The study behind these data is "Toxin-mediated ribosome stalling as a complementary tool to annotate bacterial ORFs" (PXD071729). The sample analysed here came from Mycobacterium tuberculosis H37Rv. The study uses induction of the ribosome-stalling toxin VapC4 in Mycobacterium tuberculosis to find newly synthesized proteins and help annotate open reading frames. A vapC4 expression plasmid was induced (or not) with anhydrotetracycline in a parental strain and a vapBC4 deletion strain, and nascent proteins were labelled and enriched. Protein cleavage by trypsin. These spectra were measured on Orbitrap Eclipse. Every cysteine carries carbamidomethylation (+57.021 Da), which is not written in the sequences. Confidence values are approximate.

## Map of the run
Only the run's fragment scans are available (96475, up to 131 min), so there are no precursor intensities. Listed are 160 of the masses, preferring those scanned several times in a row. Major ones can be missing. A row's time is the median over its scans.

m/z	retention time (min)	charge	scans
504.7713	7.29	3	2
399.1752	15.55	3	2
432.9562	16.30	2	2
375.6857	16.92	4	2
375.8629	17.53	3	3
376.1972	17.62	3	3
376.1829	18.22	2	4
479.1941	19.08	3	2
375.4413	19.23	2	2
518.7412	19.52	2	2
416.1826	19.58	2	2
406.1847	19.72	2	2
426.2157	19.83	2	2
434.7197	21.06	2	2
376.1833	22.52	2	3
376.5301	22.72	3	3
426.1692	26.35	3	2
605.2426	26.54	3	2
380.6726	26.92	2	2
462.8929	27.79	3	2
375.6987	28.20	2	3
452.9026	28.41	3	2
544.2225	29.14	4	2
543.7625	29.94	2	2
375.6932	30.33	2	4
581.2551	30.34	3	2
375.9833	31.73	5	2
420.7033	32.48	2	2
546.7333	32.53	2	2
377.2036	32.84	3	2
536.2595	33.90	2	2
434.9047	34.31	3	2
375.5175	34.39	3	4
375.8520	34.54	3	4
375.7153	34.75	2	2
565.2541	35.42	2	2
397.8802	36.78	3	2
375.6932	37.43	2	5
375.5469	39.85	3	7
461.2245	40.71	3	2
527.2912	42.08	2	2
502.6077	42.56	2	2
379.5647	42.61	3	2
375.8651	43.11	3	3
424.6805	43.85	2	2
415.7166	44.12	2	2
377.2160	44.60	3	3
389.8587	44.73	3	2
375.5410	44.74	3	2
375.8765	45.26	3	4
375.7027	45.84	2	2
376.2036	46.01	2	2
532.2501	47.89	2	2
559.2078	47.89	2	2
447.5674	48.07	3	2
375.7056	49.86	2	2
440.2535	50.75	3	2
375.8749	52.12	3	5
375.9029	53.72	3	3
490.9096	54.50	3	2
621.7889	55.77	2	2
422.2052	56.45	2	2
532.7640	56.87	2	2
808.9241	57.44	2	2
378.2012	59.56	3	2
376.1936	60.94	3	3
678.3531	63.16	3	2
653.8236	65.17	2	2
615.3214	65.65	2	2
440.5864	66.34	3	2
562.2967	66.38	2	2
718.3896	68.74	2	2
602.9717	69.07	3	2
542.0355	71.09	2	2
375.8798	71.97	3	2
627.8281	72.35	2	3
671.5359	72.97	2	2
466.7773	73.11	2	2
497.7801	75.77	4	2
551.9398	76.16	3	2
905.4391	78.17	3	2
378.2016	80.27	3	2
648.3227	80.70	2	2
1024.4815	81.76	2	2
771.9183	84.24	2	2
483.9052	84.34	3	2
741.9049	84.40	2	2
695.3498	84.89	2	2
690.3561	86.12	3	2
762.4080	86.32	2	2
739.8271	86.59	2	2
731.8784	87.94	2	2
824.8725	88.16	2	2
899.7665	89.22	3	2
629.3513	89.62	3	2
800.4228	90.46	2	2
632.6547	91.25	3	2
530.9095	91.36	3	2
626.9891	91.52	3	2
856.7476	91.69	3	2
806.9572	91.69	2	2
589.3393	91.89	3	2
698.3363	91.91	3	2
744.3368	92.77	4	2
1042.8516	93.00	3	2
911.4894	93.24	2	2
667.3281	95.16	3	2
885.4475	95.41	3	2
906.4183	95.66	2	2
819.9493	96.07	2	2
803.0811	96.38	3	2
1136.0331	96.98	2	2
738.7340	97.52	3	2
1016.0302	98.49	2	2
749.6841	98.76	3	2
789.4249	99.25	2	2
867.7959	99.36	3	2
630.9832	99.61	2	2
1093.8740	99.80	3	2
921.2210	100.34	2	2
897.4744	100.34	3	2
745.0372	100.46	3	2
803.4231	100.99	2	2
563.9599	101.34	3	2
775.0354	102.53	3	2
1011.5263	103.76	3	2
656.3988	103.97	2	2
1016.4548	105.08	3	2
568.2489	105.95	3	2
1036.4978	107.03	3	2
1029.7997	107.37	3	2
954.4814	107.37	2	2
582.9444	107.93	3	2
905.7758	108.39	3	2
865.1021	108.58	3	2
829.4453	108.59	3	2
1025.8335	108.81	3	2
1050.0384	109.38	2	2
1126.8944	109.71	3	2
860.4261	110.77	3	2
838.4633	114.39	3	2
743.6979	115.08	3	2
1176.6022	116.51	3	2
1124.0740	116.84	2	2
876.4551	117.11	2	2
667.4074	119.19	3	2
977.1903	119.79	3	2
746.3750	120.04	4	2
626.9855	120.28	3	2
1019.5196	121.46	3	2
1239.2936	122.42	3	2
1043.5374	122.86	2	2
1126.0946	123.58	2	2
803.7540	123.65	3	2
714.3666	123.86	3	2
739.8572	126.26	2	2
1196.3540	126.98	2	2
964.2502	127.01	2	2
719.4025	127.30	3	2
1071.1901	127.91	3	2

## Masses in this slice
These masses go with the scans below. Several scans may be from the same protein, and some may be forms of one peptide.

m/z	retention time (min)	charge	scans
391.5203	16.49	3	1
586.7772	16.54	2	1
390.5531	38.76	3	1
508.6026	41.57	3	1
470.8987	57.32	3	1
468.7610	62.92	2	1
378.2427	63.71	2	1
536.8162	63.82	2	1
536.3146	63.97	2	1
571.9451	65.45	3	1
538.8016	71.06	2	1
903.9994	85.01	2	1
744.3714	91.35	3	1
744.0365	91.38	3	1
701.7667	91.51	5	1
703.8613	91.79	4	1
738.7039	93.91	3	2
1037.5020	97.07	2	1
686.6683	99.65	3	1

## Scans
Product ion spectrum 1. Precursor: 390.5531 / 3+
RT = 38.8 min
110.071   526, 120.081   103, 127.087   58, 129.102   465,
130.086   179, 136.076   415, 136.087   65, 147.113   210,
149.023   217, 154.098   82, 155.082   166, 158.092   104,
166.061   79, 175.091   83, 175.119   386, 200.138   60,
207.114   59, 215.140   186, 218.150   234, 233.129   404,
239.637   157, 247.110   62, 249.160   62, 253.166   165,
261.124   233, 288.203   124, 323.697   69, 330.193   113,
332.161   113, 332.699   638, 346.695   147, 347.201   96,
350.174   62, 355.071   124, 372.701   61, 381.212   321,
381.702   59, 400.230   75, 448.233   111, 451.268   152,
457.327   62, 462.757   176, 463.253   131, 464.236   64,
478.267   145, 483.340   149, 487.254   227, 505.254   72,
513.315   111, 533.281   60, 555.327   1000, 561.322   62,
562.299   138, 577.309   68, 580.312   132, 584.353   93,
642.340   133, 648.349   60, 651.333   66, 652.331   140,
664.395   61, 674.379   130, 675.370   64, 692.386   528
Annotated peaks:
147.11  y1 +K
218.15  y2 +A
381.21  y3 +Y
478.27  y4 +P
239.64  y4^2
555.33  b5
692.39  b6 +H
346.70  b6^2
129.10  y1-H2O
130.09  y1-NH3
200.14  y2-H2O
253.17  b2-NH3
127.09  b2-NH3^2
674.38  b6-H2O
664.40  a6
332.16  PYA internal
110.07  imm(H)
136.08  imm(Y)
Sequences that fit:
1) LRLGDHPYAK [high, 99%]
Source protein: Acetoacetate decarboxylase (Rv3519, O53564)

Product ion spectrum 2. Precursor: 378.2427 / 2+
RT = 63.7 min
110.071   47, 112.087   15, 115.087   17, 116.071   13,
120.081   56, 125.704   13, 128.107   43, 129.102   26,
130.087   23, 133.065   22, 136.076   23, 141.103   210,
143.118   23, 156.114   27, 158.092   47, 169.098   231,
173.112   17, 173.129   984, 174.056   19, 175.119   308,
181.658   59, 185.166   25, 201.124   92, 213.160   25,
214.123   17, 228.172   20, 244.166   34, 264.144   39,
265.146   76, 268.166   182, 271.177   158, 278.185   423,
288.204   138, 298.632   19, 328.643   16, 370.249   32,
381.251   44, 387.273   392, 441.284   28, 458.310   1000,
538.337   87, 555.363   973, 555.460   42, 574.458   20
Annotated peaks:
175.12  y1 +R
288.20  y2 +L
387.27  y3 +V
458.31  y4 +A
555.36  y5 +P
278.19  y5^2
201.12  b2 +SL
158.09  y1-NH3
271.18  y2-NH3
370.25  y3-NH3
441.28  y4-NH3
538.34  y5-NH3
173.13  a2
141.10  PA-CO internal
169.10  PA internal
185.17  VL-CO internal
213.16  VL internal
268.17  PAV internal
381.25  LPAV internal
112.09  imm(R-NH3)
Sequences that fit:
1) SLPAVLR [high, 99%]
Source protein: Anthranilate synthase component 2 (trpG, P9WN35)

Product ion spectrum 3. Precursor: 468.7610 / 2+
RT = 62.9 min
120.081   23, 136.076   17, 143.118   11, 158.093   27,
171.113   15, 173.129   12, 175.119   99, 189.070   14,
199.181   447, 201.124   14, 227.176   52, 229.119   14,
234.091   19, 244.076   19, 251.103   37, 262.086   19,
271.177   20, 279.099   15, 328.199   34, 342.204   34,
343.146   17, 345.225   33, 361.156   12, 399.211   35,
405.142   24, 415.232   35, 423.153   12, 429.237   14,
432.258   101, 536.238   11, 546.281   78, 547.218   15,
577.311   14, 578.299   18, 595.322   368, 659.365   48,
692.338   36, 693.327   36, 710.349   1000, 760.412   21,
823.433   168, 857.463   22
Annotated peaks:
175.12  y1 +R
345.23  y3 +GL
432.26  y4 +S
595.32  y5 +Y
710.35  y6 +D
823.43  y7 +I
227.18  b2 +LI
342.20  b3 +D
158.09  y1-NH3
271.18  y2-NH3
328.20  y3-NH3
415.23  y4-NH3
577.31  y5-H2O
578.30  y5-NH3
692.34  y6-H2O
693.33  y6-NH3
199.18  a2
143.12  GL-CO internal
171.11  GL internal
201.12  ID-CO internal
229.12  ID internal
251.10  YS internal
279.10  DY internal
423.15  DYSG internal
136.08  imm(Y)
Sequences that fit:
1) LIDYSGLR [high, 99%]
Source protein: Acetoacetate decarboxylase (Rv3519, O53564)
Probable second peptide in the scan: CTVADPTLFSHR (3+, m/z 468.56): b2 262.09, b3 361.16, y3 399.21, y4 546.28, b5 547.22, y5 659.37, y6 760.41, y7 857.46

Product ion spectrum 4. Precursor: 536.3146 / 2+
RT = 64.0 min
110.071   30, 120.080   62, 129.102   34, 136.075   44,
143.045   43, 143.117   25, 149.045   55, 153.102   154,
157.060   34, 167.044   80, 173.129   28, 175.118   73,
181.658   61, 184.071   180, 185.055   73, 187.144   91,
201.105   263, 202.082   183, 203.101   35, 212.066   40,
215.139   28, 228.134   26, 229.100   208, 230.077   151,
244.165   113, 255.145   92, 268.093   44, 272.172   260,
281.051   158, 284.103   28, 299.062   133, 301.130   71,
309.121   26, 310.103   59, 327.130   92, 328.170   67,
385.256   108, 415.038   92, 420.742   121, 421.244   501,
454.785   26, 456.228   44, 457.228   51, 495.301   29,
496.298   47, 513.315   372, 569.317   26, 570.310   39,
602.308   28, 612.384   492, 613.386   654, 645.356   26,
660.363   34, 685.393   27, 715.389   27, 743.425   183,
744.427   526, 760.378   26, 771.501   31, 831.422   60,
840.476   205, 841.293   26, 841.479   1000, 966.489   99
Annotated peaks: no assignments
Sequences that fit: no peptide assigned
A peptide near this m/z would explain some peaks: NDPMVQIPR (2+, m/z 535.28): y1 175.12, b2 230.08, y2 272.17, b3 327.13, y3 385.26, y4 513.32, y5 612.38, y6 743.43, y7 840.48

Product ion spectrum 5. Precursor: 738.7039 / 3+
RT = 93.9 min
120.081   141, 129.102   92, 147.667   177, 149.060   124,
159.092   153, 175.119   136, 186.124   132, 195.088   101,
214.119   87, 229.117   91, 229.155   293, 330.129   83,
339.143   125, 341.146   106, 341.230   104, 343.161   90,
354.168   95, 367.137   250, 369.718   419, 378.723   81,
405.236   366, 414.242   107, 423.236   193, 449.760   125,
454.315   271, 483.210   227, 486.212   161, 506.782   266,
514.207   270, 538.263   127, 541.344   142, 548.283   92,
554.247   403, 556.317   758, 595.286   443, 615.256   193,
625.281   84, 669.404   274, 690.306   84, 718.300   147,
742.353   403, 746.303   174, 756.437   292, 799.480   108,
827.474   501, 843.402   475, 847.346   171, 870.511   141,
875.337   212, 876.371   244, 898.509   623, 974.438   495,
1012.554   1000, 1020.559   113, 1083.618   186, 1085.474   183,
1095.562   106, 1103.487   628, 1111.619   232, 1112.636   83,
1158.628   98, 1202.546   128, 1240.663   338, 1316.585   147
Annotated peaks:
229.16  y2 +PI
423.24  y4 +GH
538.26  y5 +D
595.29  y6 +G
742.35  y7 +F
843.40  y8 +T
974.44  y9 +M
1103.49  y10 +E
1202.55  y11 +V
1316.59  y12 +N
341.23  b3 +RAL
454.32  b4 +L
541.34  b5 +S
669.40  b6 +Q
756.44  b7 +S
378.72  b7^2
827.47  b8 +A
414.24  b8^2
898.51  b9 +A
449.76  b9^2
1012.55  b10 +N
506.78  b10^2
1111.62  b11 +V
556.32  b11^2
1240.66  b12 +E
1085.47  y10-H2O
369.72  b7-H2O^2
405.24  b8-H2O^2
799.48  a8
186.12  NV-CO internal
195.09  GH internal
214.12  NV internal
229.12  VE internal
343.16  NVE internal
367.14  GDGH internal
120.08  imm(F)
Sequences that fit:
1) RALLSQSAANVEMTFGDGHPI [high, 99%]
Source protein: Acetoacetate decarboxylase (Rv3519, O53564)

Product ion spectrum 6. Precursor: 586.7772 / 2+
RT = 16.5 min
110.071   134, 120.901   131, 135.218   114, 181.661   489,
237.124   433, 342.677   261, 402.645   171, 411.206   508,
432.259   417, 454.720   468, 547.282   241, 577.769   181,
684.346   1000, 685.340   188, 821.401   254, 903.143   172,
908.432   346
Annotated peaks:
432.26  y4
547.28  y5 +D
684.35  y6 +H
342.68  y6^2
821.40  y7 +H
411.21  y7^2
908.43  y8 +S
454.72  y8^2
237.12  a2
577.77  parent-H2O^2
110.07  imm(H)
Sequences that fit:
1) TYSHHDGVTR [high, 99%]
Source protein: Acetoacetate decarboxylase (Rv3519, O53564)

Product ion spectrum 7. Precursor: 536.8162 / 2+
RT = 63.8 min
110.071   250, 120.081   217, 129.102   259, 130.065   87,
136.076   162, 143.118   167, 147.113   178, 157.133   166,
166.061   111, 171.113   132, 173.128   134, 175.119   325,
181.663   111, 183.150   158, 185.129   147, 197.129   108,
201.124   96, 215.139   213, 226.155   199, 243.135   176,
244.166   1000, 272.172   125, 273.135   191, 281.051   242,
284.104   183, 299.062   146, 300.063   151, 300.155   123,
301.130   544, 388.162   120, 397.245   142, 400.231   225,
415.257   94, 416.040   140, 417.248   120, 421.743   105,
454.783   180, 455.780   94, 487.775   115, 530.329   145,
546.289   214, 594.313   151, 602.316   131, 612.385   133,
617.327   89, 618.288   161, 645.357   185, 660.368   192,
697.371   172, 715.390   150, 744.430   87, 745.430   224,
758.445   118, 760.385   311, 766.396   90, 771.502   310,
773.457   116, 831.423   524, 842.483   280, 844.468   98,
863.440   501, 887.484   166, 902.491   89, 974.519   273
Annotated peaks:
147.11  y1 +K
244.17  y2 +P
771.50  y7
454.78  y8^2 +H
301.13  b2 +YH
388.16  b3 +S
129.10  y1-H2O
226.16  y2-H2O
697.37  b6-H2O
273.14  a2
415.26  SLTI internal
110.07  imm(H)
136.08  imm(Y)
Sequences that fit:
1) YHSLTILPK via the M+1 peak [high, 99%]
Source protein: Anthranilate synthase component 2 (trpG, P9WN35)

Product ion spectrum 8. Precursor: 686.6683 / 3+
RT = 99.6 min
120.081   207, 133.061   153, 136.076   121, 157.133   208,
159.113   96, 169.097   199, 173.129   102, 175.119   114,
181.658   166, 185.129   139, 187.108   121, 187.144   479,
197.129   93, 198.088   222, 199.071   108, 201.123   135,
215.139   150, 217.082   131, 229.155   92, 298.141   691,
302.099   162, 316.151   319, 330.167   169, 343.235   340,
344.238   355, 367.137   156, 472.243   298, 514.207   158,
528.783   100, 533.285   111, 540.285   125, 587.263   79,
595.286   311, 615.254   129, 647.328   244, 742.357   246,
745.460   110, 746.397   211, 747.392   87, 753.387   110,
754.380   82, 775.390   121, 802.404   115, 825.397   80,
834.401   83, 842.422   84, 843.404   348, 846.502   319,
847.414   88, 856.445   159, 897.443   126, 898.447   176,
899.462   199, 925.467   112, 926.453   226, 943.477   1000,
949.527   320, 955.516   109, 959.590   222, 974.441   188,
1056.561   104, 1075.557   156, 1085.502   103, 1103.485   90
Against scan 5, the neutral mass is about 156.11 Da lighter. Shared peaks include scan 5's y2, y6, y7, y8, y9 and y10. Shifted by that mass: that scan's b3 to 185.13 (b2 here), b10 to 856.45 (b9 here), b11 to 955.52 (b10 here).
Annotated peaks:
229.16  y2 +PI
595.29  y6
298.14  y6^2
742.36  y7 +F
843.40  y8 +T
974.44  y9 +M
1103.49  y10 +E
185.13  b2 +AL
856.45  b9
955.52  b10 +V
825.40  y8-H2O
157.13  a2
367.14  GDGH internal
120.08  imm(F)
Sequences that fit:
1) ALLSQSAANVEMTFGDGHPI [fairly high, 90%]
Source protein: Acetoacetate decarboxylase (Rv3519, O53564)
Probable second peptide in the scan: ADDLLTATLLTAR (2+, m/z 687.39): y1 175.12, b3 302.10, y7 745.46, y8 846.50, y9 959.59

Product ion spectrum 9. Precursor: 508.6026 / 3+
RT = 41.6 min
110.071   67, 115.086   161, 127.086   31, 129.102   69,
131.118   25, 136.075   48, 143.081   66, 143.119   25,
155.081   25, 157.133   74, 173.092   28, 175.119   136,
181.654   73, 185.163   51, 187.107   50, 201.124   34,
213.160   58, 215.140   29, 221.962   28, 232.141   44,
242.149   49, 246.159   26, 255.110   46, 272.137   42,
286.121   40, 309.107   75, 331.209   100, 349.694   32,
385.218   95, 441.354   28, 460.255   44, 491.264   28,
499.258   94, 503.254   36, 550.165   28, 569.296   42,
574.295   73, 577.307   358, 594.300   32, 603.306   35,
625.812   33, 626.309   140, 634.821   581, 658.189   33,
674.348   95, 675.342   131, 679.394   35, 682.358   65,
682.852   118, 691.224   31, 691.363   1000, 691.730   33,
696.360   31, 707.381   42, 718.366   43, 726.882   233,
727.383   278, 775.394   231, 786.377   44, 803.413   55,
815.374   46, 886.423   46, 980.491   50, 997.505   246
Annotated peaks:
175.12  y1 +R
232.14  y2 +G
331.21  y3 +V
460.26  y4 +E
574.30  y5 +N
675.34  y6 +T
997.51  y9 +PPQ
499.26  y9^2
577.31  y10^2 +R
634.82  y11^2 +D
691.36  y12^2 +L
726.88  y13^2 +A
143.08  b2 +AA
786.38  y7-NH3
625.81  y11-H2O^2
626.31  y11-NH3^2
682.36  y12-H2O^2
682.85  y12-NH3^2
718.37  y13-NH3^2
115.09  a2
272.14  DR internal
385.22  LDR internal
727.38  y13^2 M+1
Sequences that fit:
1) AALDRPPQTNEVGR [high, 99%]
Source protein: DUF2332 domain-containing protein (Rv0690c, I6Y4G1)

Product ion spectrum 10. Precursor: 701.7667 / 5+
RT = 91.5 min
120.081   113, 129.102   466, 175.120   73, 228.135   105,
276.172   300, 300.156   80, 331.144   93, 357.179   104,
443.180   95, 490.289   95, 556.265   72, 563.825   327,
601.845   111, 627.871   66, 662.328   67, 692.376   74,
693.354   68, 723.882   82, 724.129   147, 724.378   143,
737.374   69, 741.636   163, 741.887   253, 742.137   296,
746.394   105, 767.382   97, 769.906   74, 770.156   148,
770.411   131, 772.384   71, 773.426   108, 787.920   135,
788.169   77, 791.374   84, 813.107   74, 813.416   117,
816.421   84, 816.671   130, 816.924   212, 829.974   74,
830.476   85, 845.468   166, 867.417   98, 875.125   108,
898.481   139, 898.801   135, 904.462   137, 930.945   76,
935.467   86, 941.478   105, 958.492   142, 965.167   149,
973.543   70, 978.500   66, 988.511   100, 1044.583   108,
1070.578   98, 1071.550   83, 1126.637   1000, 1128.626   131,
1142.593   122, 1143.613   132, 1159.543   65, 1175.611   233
Annotated peaks:
601.85  y11^2
773.43  y14^2 +TLE
829.97  y15^2 +L
988.51  y27^3
357.18  b4
129.10  y1-H2O
120.08  imm(F)
830.48  y15^2 M+1
Sequences that fit:
1) AGIDALAAQADAHCPFVHLTLEPAHQRPGAQIK via the M+1 peak [low, 60%]
Source protein: DUF2332 domain-containing protein (Rv0690c, I6Y4G1), if the peptide is right

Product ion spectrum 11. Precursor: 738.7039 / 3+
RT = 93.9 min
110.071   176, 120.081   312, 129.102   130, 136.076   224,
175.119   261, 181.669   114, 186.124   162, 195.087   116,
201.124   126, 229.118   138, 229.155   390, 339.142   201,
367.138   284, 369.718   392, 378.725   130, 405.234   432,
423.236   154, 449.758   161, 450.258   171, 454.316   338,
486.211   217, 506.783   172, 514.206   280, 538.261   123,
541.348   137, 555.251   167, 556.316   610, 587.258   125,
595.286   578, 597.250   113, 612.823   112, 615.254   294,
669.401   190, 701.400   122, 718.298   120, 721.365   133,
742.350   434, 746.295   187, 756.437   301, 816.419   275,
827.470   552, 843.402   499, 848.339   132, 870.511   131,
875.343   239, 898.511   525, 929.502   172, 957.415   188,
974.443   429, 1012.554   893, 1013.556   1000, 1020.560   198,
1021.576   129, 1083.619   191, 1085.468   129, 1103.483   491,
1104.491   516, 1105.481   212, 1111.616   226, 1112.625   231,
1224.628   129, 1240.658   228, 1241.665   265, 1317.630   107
Same precursor as scan 5 and at about the same time. Recurring here: that scan's y2, y4, y5, y6, y7, y8, y9 and y10.
Annotated peaks:
229.16  y2 +PI
423.24  y4 +GH
538.26  y5 +D
595.29  y6 +G
742.35  y7 +F
843.40  y8 +T
974.44  y9 +M
1103.48  y10 +E
454.32  b4
541.35  b5 +S
669.40  b6 +Q
756.44  b7 +S
378.73  b7^2
827.47  b8 +A
898.51  b9 +A
449.76  b9^2
1012.55  b10 +N
506.78  b10^2
1111.62  b11 +V
556.32  b11^2
1240.66  b12 +E
1085.47  y10-H2O
369.72  b7-H2O^2
405.23  b8-H2O^2
870.51  a9
195.09  GH internal
201.12  LS internal
229.12  VE internal
367.14  GDGH internal
110.07  imm(H)
120.08  imm(F)
450.26  b9^2 M+1
1013.56  b10 M+1
1104.49  y10 M+1
1112.63  b11 M+1
1241.67  b12 M+1
Sequences that fit:
1) RALLSQSAANVEMTFGDGHPI [high, 99%]
Source protein: Acetoacetate decarboxylase (Rv3519, O53564)

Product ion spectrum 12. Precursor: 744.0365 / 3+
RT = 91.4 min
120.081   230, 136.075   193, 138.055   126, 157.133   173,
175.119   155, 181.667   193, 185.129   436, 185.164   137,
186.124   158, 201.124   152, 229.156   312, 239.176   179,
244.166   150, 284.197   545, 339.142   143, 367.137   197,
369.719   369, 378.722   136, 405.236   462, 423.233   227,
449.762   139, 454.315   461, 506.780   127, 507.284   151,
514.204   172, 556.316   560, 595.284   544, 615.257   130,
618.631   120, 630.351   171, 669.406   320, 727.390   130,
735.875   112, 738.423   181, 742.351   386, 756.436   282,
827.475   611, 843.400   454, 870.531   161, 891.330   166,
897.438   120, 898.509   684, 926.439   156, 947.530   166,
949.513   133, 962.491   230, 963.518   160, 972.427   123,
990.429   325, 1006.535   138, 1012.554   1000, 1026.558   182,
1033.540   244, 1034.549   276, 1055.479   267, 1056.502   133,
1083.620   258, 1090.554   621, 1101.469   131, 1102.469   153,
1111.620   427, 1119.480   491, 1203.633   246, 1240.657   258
Compared with scan 5, the neutral mass is about 16.00 Da heavier. Recurring here: that scan's b11, b11^2, b12, y2, y4, y6, y7 and y8. Shifted by that mass: scan 5's y9 to 990.43, y10 to 1119.48.
Annotated peaks:
229.16  y2 +PI
423.23  y4 +GH
595.28  y6 +GD
742.35  y7 +F
843.40  y8 +T
990.43  y9 +M[Oxidation]
1119.48  y10 +E
454.32  b4
669.41  b6 +SQ
756.44  b7 +S
378.72  b7^2
827.48  b8 +A
898.51  b9 +A
449.76  b9^2
1012.55  b10 +N
506.78  b10^2
1111.62  b11 +V
556.32  b11^2
1240.66  b12 +E
926.44  y9-CH4SO
972.43  y9-H2O
1055.48  y10-CH4SO
1101.47  y10-H2O
738.42  b7-H2O
369.72  b7-H2O^2
405.24  b8-H2O^2
735.88  b14-H2O^2
1083.62  a11
157.13  AL-CO internal
185.13  AL internal
201.12  LS internal
367.14  GDGH internal
120.08  imm(F)
507.28  b10^2 M+1
1102.47  y10-H2O M+1
Sequences that fit:
1) RALLSQSAANVEM[Oxidation]TFGDGHPI [high, 99%]
Source protein: Acetoacetate decarboxylase (Rv3519, O53564)

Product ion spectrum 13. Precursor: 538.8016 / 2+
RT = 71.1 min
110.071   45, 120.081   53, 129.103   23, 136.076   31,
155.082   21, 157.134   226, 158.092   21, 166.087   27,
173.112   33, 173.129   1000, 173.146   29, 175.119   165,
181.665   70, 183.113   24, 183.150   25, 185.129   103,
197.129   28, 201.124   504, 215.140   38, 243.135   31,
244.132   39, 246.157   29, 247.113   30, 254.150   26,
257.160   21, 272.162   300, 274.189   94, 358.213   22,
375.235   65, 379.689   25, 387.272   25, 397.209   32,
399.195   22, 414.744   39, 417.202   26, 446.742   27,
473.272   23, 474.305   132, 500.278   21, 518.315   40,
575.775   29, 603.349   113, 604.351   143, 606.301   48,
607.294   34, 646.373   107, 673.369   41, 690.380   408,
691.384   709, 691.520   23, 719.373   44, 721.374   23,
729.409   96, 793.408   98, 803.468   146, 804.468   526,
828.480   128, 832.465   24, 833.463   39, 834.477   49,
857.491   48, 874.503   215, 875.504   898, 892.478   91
Annotated peaks:
175.12  y1 +R
274.19  y2 +V
387.27  y3 +L
518.32  y4 +M
646.37  y5 +Q
793.41  y6 +M[Oxidation]
397.21  y6^2
892.48  y7 +V
446.74  y7^2
185.13  b2 +AI
158.09  y1-NH3
257.16  y2-NH3
729.41  y6-CH4SO
828.48  y7-CH4SO
414.74  y7-CH4SO^2
157.13  a2
Sequences that fit:
1) AIVM[Oxidation]QMLVR [fairly high, 90%]
Source protein: Acetoacetate decarboxylase (Rv3519, O53564)
Probable second peptide in the scan: SLALSEVTVR (2+, m/z 537.81): b2 201.12, b3 272.16, y3 375.24, y4 474.31, y5 603.35, y6 690.38, y7 803.47, y8 874.50

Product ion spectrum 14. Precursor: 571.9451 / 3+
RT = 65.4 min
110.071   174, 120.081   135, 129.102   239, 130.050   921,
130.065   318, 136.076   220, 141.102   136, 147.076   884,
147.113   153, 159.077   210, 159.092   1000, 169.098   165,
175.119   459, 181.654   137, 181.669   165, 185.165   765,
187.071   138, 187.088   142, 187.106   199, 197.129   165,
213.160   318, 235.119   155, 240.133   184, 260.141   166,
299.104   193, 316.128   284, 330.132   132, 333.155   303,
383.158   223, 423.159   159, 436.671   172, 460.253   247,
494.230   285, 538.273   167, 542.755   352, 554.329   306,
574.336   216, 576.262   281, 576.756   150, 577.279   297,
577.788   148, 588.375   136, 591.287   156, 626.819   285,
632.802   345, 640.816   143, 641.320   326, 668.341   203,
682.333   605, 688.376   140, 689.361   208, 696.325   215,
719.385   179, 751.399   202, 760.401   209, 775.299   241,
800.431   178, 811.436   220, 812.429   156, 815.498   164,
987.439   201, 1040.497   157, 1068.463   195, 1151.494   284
Annotated peaks:
147.08  y1 +Q
333.16  y2 +W
213.16  b2 +VL
696.33  b6
987.44  b9 +PHG
494.23  b9^2
542.76  b10^2 +P
591.29  b11^2 +P
640.82  b12^2 +V
130.05  y1-NH3
316.13  y2-NH3
682.33  b13-H2O^2
185.17  a2
110.07  imm(H)
159.09  imm(W)
Sequences that fit:
1) VLGECHPHGPPVTWQ [high, 99%]
Source protein: DUF2332 domain-containing protein (Rv0690c, I6Y4G1)

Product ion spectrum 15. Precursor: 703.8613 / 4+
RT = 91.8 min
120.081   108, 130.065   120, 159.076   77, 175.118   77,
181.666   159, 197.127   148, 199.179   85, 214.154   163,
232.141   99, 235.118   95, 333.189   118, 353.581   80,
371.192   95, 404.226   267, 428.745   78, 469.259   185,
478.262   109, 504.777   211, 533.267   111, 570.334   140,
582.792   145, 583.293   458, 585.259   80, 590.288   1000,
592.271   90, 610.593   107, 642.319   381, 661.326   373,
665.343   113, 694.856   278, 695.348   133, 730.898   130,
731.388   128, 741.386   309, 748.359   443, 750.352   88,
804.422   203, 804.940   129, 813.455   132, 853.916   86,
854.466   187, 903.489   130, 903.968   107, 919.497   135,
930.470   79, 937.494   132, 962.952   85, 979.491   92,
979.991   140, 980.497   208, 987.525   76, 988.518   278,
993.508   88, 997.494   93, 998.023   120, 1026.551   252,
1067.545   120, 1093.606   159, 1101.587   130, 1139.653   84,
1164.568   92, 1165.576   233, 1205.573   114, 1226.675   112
Annotated peaks:
175.12  y1 +R
232.14  y2 +G
333.19  y3 +T
404.23  y4 +A
533.27  y5 +E
590.29  y6 +G
661.33  y7 +A
748.36  y8 +S
1205.57  y13
979.99  y20^2
642.32  b5
741.39  b6 +V
371.19  b6^2
854.47  b7 +L
478.26  b8^2 +T
1026.55  b9 +A
1139.65  b10 +I
570.33  b10^2
1226.68  b11 +S
730.90  b13^2 +PH
804.42  b14^2 +F
903.49  b16^2 +PT
665.34  b18^3 +ST
937.49  b8-H2O
469.26  b8-H2O^2
504.78  b9-H2O^2
988.52  b18-H2O^2
1067.55  b20-H2O^2
159.08  AS internal
235.12  PH internal
120.08  imm(F)
980.50  y20^2 M+1
Sequences that fit:
1) RLENEVLTAISPHFPTSTASAGEATGR [high, 99%]
Source protein: Anthranilate synthase component 2 (trpG, P9WN35)

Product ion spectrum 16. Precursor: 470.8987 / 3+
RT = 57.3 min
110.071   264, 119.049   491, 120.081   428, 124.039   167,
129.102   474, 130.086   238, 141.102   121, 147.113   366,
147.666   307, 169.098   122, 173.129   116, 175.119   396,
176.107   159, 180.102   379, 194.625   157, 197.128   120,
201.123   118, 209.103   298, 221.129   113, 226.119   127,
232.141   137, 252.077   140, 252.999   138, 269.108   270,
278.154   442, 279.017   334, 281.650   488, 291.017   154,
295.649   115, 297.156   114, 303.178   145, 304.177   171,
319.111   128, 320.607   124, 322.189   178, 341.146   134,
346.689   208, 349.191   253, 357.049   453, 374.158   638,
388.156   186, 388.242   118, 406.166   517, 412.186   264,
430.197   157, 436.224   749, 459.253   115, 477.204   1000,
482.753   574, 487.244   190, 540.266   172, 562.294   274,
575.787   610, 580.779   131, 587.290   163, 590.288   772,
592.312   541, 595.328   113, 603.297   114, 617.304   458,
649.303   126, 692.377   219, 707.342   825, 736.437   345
Annotated peaks:
175.12  y1 +R
388.24  y3 +GR
194.63  y3^2
482.75  y8^2
540.27  y9^2 +D
575.79  y10^2 +A
649.30  y11^2 +M[Oxidation]
587.29  y5-NH3
617.30  y11-CH4SO^2
197.13  b2-CH4SO
120.08  imm(F)
Sequences that fit:
1) IM[Oxidation]ADFNVTDGRR [fairly high, 90%]
Source protein: Acetoacetate decarboxylase (Rv3519, O53564)
Probable second peptide in the scan: MHHALIDGVSAMK (3+, m/z 470.57): y1 147.11, b2 269.11, y2 278.15, y3 349.19, b3 406.17, y4 436.22, b4 477.20, b5 590.29, y6 592.31, y7 707.34

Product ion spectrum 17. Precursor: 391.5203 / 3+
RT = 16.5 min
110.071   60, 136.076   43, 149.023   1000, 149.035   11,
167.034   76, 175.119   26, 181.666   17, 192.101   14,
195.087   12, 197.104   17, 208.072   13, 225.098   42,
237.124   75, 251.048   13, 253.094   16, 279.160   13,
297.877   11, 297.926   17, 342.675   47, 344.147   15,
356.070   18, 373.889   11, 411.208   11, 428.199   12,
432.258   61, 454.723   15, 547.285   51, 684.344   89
Same neutral mass as scan 6, at another charge and at about the same time. The peaks in common include that scan's y4, y5, y6, y6^2, y7^2 and y8^2.
Annotated peaks:
175.12  y1 +R
432.26  y4 +GVT
547.29  y5 +D
684.34  y6 +H
342.68  y6^2
411.21  y7^2 +H
454.72  y8^2 +S
237.12  a2
110.07  imm(H)
136.08  imm(Y)
Sequences that fit:
1) TYSHHDGVTR [high, 99%]
Source protein: Acetoacetate decarboxylase (Rv3519, O53564)

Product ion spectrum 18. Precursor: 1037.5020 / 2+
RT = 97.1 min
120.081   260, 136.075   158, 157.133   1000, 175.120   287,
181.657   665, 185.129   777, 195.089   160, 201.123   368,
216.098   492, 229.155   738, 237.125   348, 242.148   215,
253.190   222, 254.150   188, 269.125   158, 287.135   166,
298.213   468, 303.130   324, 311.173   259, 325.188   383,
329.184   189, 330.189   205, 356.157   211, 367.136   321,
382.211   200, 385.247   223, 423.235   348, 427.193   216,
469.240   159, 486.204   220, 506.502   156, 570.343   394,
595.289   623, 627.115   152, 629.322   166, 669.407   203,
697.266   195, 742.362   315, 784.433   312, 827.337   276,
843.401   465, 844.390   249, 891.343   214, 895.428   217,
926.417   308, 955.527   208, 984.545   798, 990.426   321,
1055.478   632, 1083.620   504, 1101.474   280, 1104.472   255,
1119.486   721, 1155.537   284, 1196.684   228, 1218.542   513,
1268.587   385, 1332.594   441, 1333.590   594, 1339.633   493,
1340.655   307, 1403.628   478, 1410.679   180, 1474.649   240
Against scan 8, the neutral mass is about 16.01 Da heavier. Shared peaks include that scan's b2, b10, y2, y6, y7 and y8. Moved by the same mass: scan 8's y9 to 990.43, y10 to 1119.49.
Annotated peaks:
229.16  y2 +PI
423.24  y4 +GH
595.29  y6 +GD
742.36  y7 +F
843.40  y8 +T
990.43  y9 +M[Oxidation]
1119.49  y10 +E
1218.54  y11 +V
1332.59  y12 +N
1403.63  y13 +A
1474.65  y14 +A
185.13  b2 +AL
298.21  b3 +L
385.25  b4 +S
955.53  b10
1055.48  y10-CH4SO
1101.47  y10-H2O
1268.59  y12-CH4SO
1339.63  y13-CH4SO
157.13  a2
269.13  QSA-H2O internal
287.14  QSA internal
303.13  SQS internal
311.17  LSQ-H2O internal
329.18  LSQ internal
367.14  GDGH internal
120.08  imm(F)
1333.59  y12 M+1
Sequences that fit:
1) ALLSQSAANVEM[Oxidation]TFGDGHPI [high, 99%]
Source protein: Acetoacetate decarboxylase (Rv3519, O53564)

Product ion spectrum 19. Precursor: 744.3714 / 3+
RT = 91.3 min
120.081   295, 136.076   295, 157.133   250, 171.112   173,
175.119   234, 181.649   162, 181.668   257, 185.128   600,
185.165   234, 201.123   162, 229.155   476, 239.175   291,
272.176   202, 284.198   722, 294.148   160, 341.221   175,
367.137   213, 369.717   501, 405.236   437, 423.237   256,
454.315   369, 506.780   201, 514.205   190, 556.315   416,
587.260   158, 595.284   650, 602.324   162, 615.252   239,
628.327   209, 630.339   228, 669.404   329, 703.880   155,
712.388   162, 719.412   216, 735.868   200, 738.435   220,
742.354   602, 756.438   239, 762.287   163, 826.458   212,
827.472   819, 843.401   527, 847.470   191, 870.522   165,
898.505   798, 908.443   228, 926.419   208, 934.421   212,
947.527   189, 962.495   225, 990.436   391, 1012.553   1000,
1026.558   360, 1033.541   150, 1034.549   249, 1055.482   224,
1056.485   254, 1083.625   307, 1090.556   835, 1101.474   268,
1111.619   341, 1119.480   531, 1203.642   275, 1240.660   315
Annotated peaks:
229.16  y2 +PI
423.24  y4 +GH
595.28  y6 +GD
742.35  y7 +F
843.40  y8 +T
990.44  y9 +M[Oxidation]
1119.48  y10 +E
454.32  b4
669.40  b6 +SQ
756.44  b7 +S
827.47  b8 +A
898.51  b9 +A
1012.55  b10 +N
506.78  b10^2
1111.62  b11 +V
556.32  b11^2
1240.66  b12 +E
1055.48  y10-CH4SO
1101.47  y10-H2O
369.72  b7-H2O^2
405.24  b8-H2O^2
735.87  b14-H2O^2
870.52  a9
1083.63  a11
157.13  AL-CO internal
185.13  AL internal
201.12  LS internal
367.14  GDGH internal
120.08  imm(F)
1056.49  y10-CH4SO M+1
Sequences that fit:
1) RALLSQSAANVEM[Oxidation]TFGDGHPI via the M+1 peak [high, 99%]
Source protein: Acetoacetate decarboxylase (Rv3519, O53564)

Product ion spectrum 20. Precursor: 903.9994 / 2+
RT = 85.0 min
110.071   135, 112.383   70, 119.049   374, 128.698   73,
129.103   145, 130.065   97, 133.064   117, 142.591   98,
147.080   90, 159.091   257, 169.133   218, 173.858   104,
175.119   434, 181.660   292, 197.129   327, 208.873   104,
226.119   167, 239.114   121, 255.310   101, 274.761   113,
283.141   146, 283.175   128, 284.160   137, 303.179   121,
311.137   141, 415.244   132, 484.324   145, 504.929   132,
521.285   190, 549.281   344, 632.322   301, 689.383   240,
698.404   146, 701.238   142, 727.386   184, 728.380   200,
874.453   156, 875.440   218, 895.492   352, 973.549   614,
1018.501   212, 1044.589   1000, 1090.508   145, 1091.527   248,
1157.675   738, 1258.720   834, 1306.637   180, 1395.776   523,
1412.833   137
Annotated peaks:
175.12  y1 +R
973.55  y9
1044.59  y10 +A
1157.68  y11 +I
1258.72  y12 +T
1395.78  y13 +H
698.40  y13^2
197.13  b2 +PV
284.16  b3 +S
549.28  b5 +QH
689.38  y13-H2O^2
632.32  b6-H2O
874.45  b9-NH3
169.13  a2
521.29  a5
895.49  parent-NH3^2
239.11  HT internal
110.07  imm(H)
Sequences that fit:
1) PVSQHTIAGTVLTMPVR [high, 99%]
Source protein: Acetoacetate decarboxylase (Rv3519, O53564)

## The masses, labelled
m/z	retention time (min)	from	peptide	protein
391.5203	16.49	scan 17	TYSHHDGVTR	Acetoacetate decarboxylase (O53564)
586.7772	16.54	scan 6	TYSHHDGVTR	Acetoacetate decarboxylase (O53564)
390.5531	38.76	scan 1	LRLGDHPYAK	Acetoacetate decarboxylase (O53564)
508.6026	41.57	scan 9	AALDRPPQTNEVGR	DUF2332 domain-containing protein (I6Y4G1)
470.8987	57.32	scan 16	IM[Oxidation]ADFNVTDGRR	Acetoacetate decarboxylase (O53564)
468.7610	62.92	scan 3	LIDYSGLR	Acetoacetate decarboxylase (O53564)
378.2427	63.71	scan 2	SLPAVLR	trpG
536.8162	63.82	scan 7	YHSLTILPK via the M+1 peak	trpG
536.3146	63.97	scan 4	unassigned	-
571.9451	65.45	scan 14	VLGECHPHGPPVTWQ	DUF2332 domain-containing protein (I6Y4G1)
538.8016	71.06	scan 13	AIVM[Oxidation]QMLVR	Acetoacetate decarboxylase (O53564)
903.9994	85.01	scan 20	PVSQHTIAGTVLTMPVR	Acetoacetate decarboxylase (O53564)
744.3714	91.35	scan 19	RALLSQSAANVEM[Oxidation]TFGDGHPI via the M+1 peak	Acetoacetate decarboxylase (O53564)
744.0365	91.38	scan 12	RALLSQSAANVEM[Oxidation]TFGDGHPI	Acetoacetate decarboxylase (O53564)
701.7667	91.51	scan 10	AGIDALAAQADAHCPFVHLTLEPAHQRPGAQIK via the M+1 peak (uncertain)	DUF2332 domain-containing protein (I6Y4G1), if the peptide is right
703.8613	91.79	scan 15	RLENEVLTAISPHFPTSTASAGEATGR	trpG
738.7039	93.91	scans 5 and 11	RALLSQSAANVEMTFGDGHPI	Acetoacetate decarboxylase (O53564)
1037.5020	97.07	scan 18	ALLSQSAANVEM[Oxidation]TFGDGHPI	Acetoacetate decarboxylase (O53564)
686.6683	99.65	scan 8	ALLSQSAANVEMTFGDGHPI	Acetoacetate decarboxylase (O53564)

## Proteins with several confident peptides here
- Scans 1, 3, 5, 6, 8, 11, 12, 13, 16, 17, 18, 19 and 20: 8 peptides of Acetoacetate decarboxylase (Rv3519, O53564). These scans cover residues 2-18, 39-46, 55-63, 124-135, 168-177, 197-206 and 216-236 of its 236 residues.
- Scans 2, 7 and 15: 3 peptides of Anthranilate synthase component 2 (trpG, P9WN35). These scans cover residues 131-146 and 203-229 of its 232 residues.
- Scans 9 and 14: 2 peptides of DUF2332 domain-containing protein (Rv0690c, I6Y4G1). These scans cover residues 112-125 and 335-349 of its 349 residues. Scan 10 may belong here too.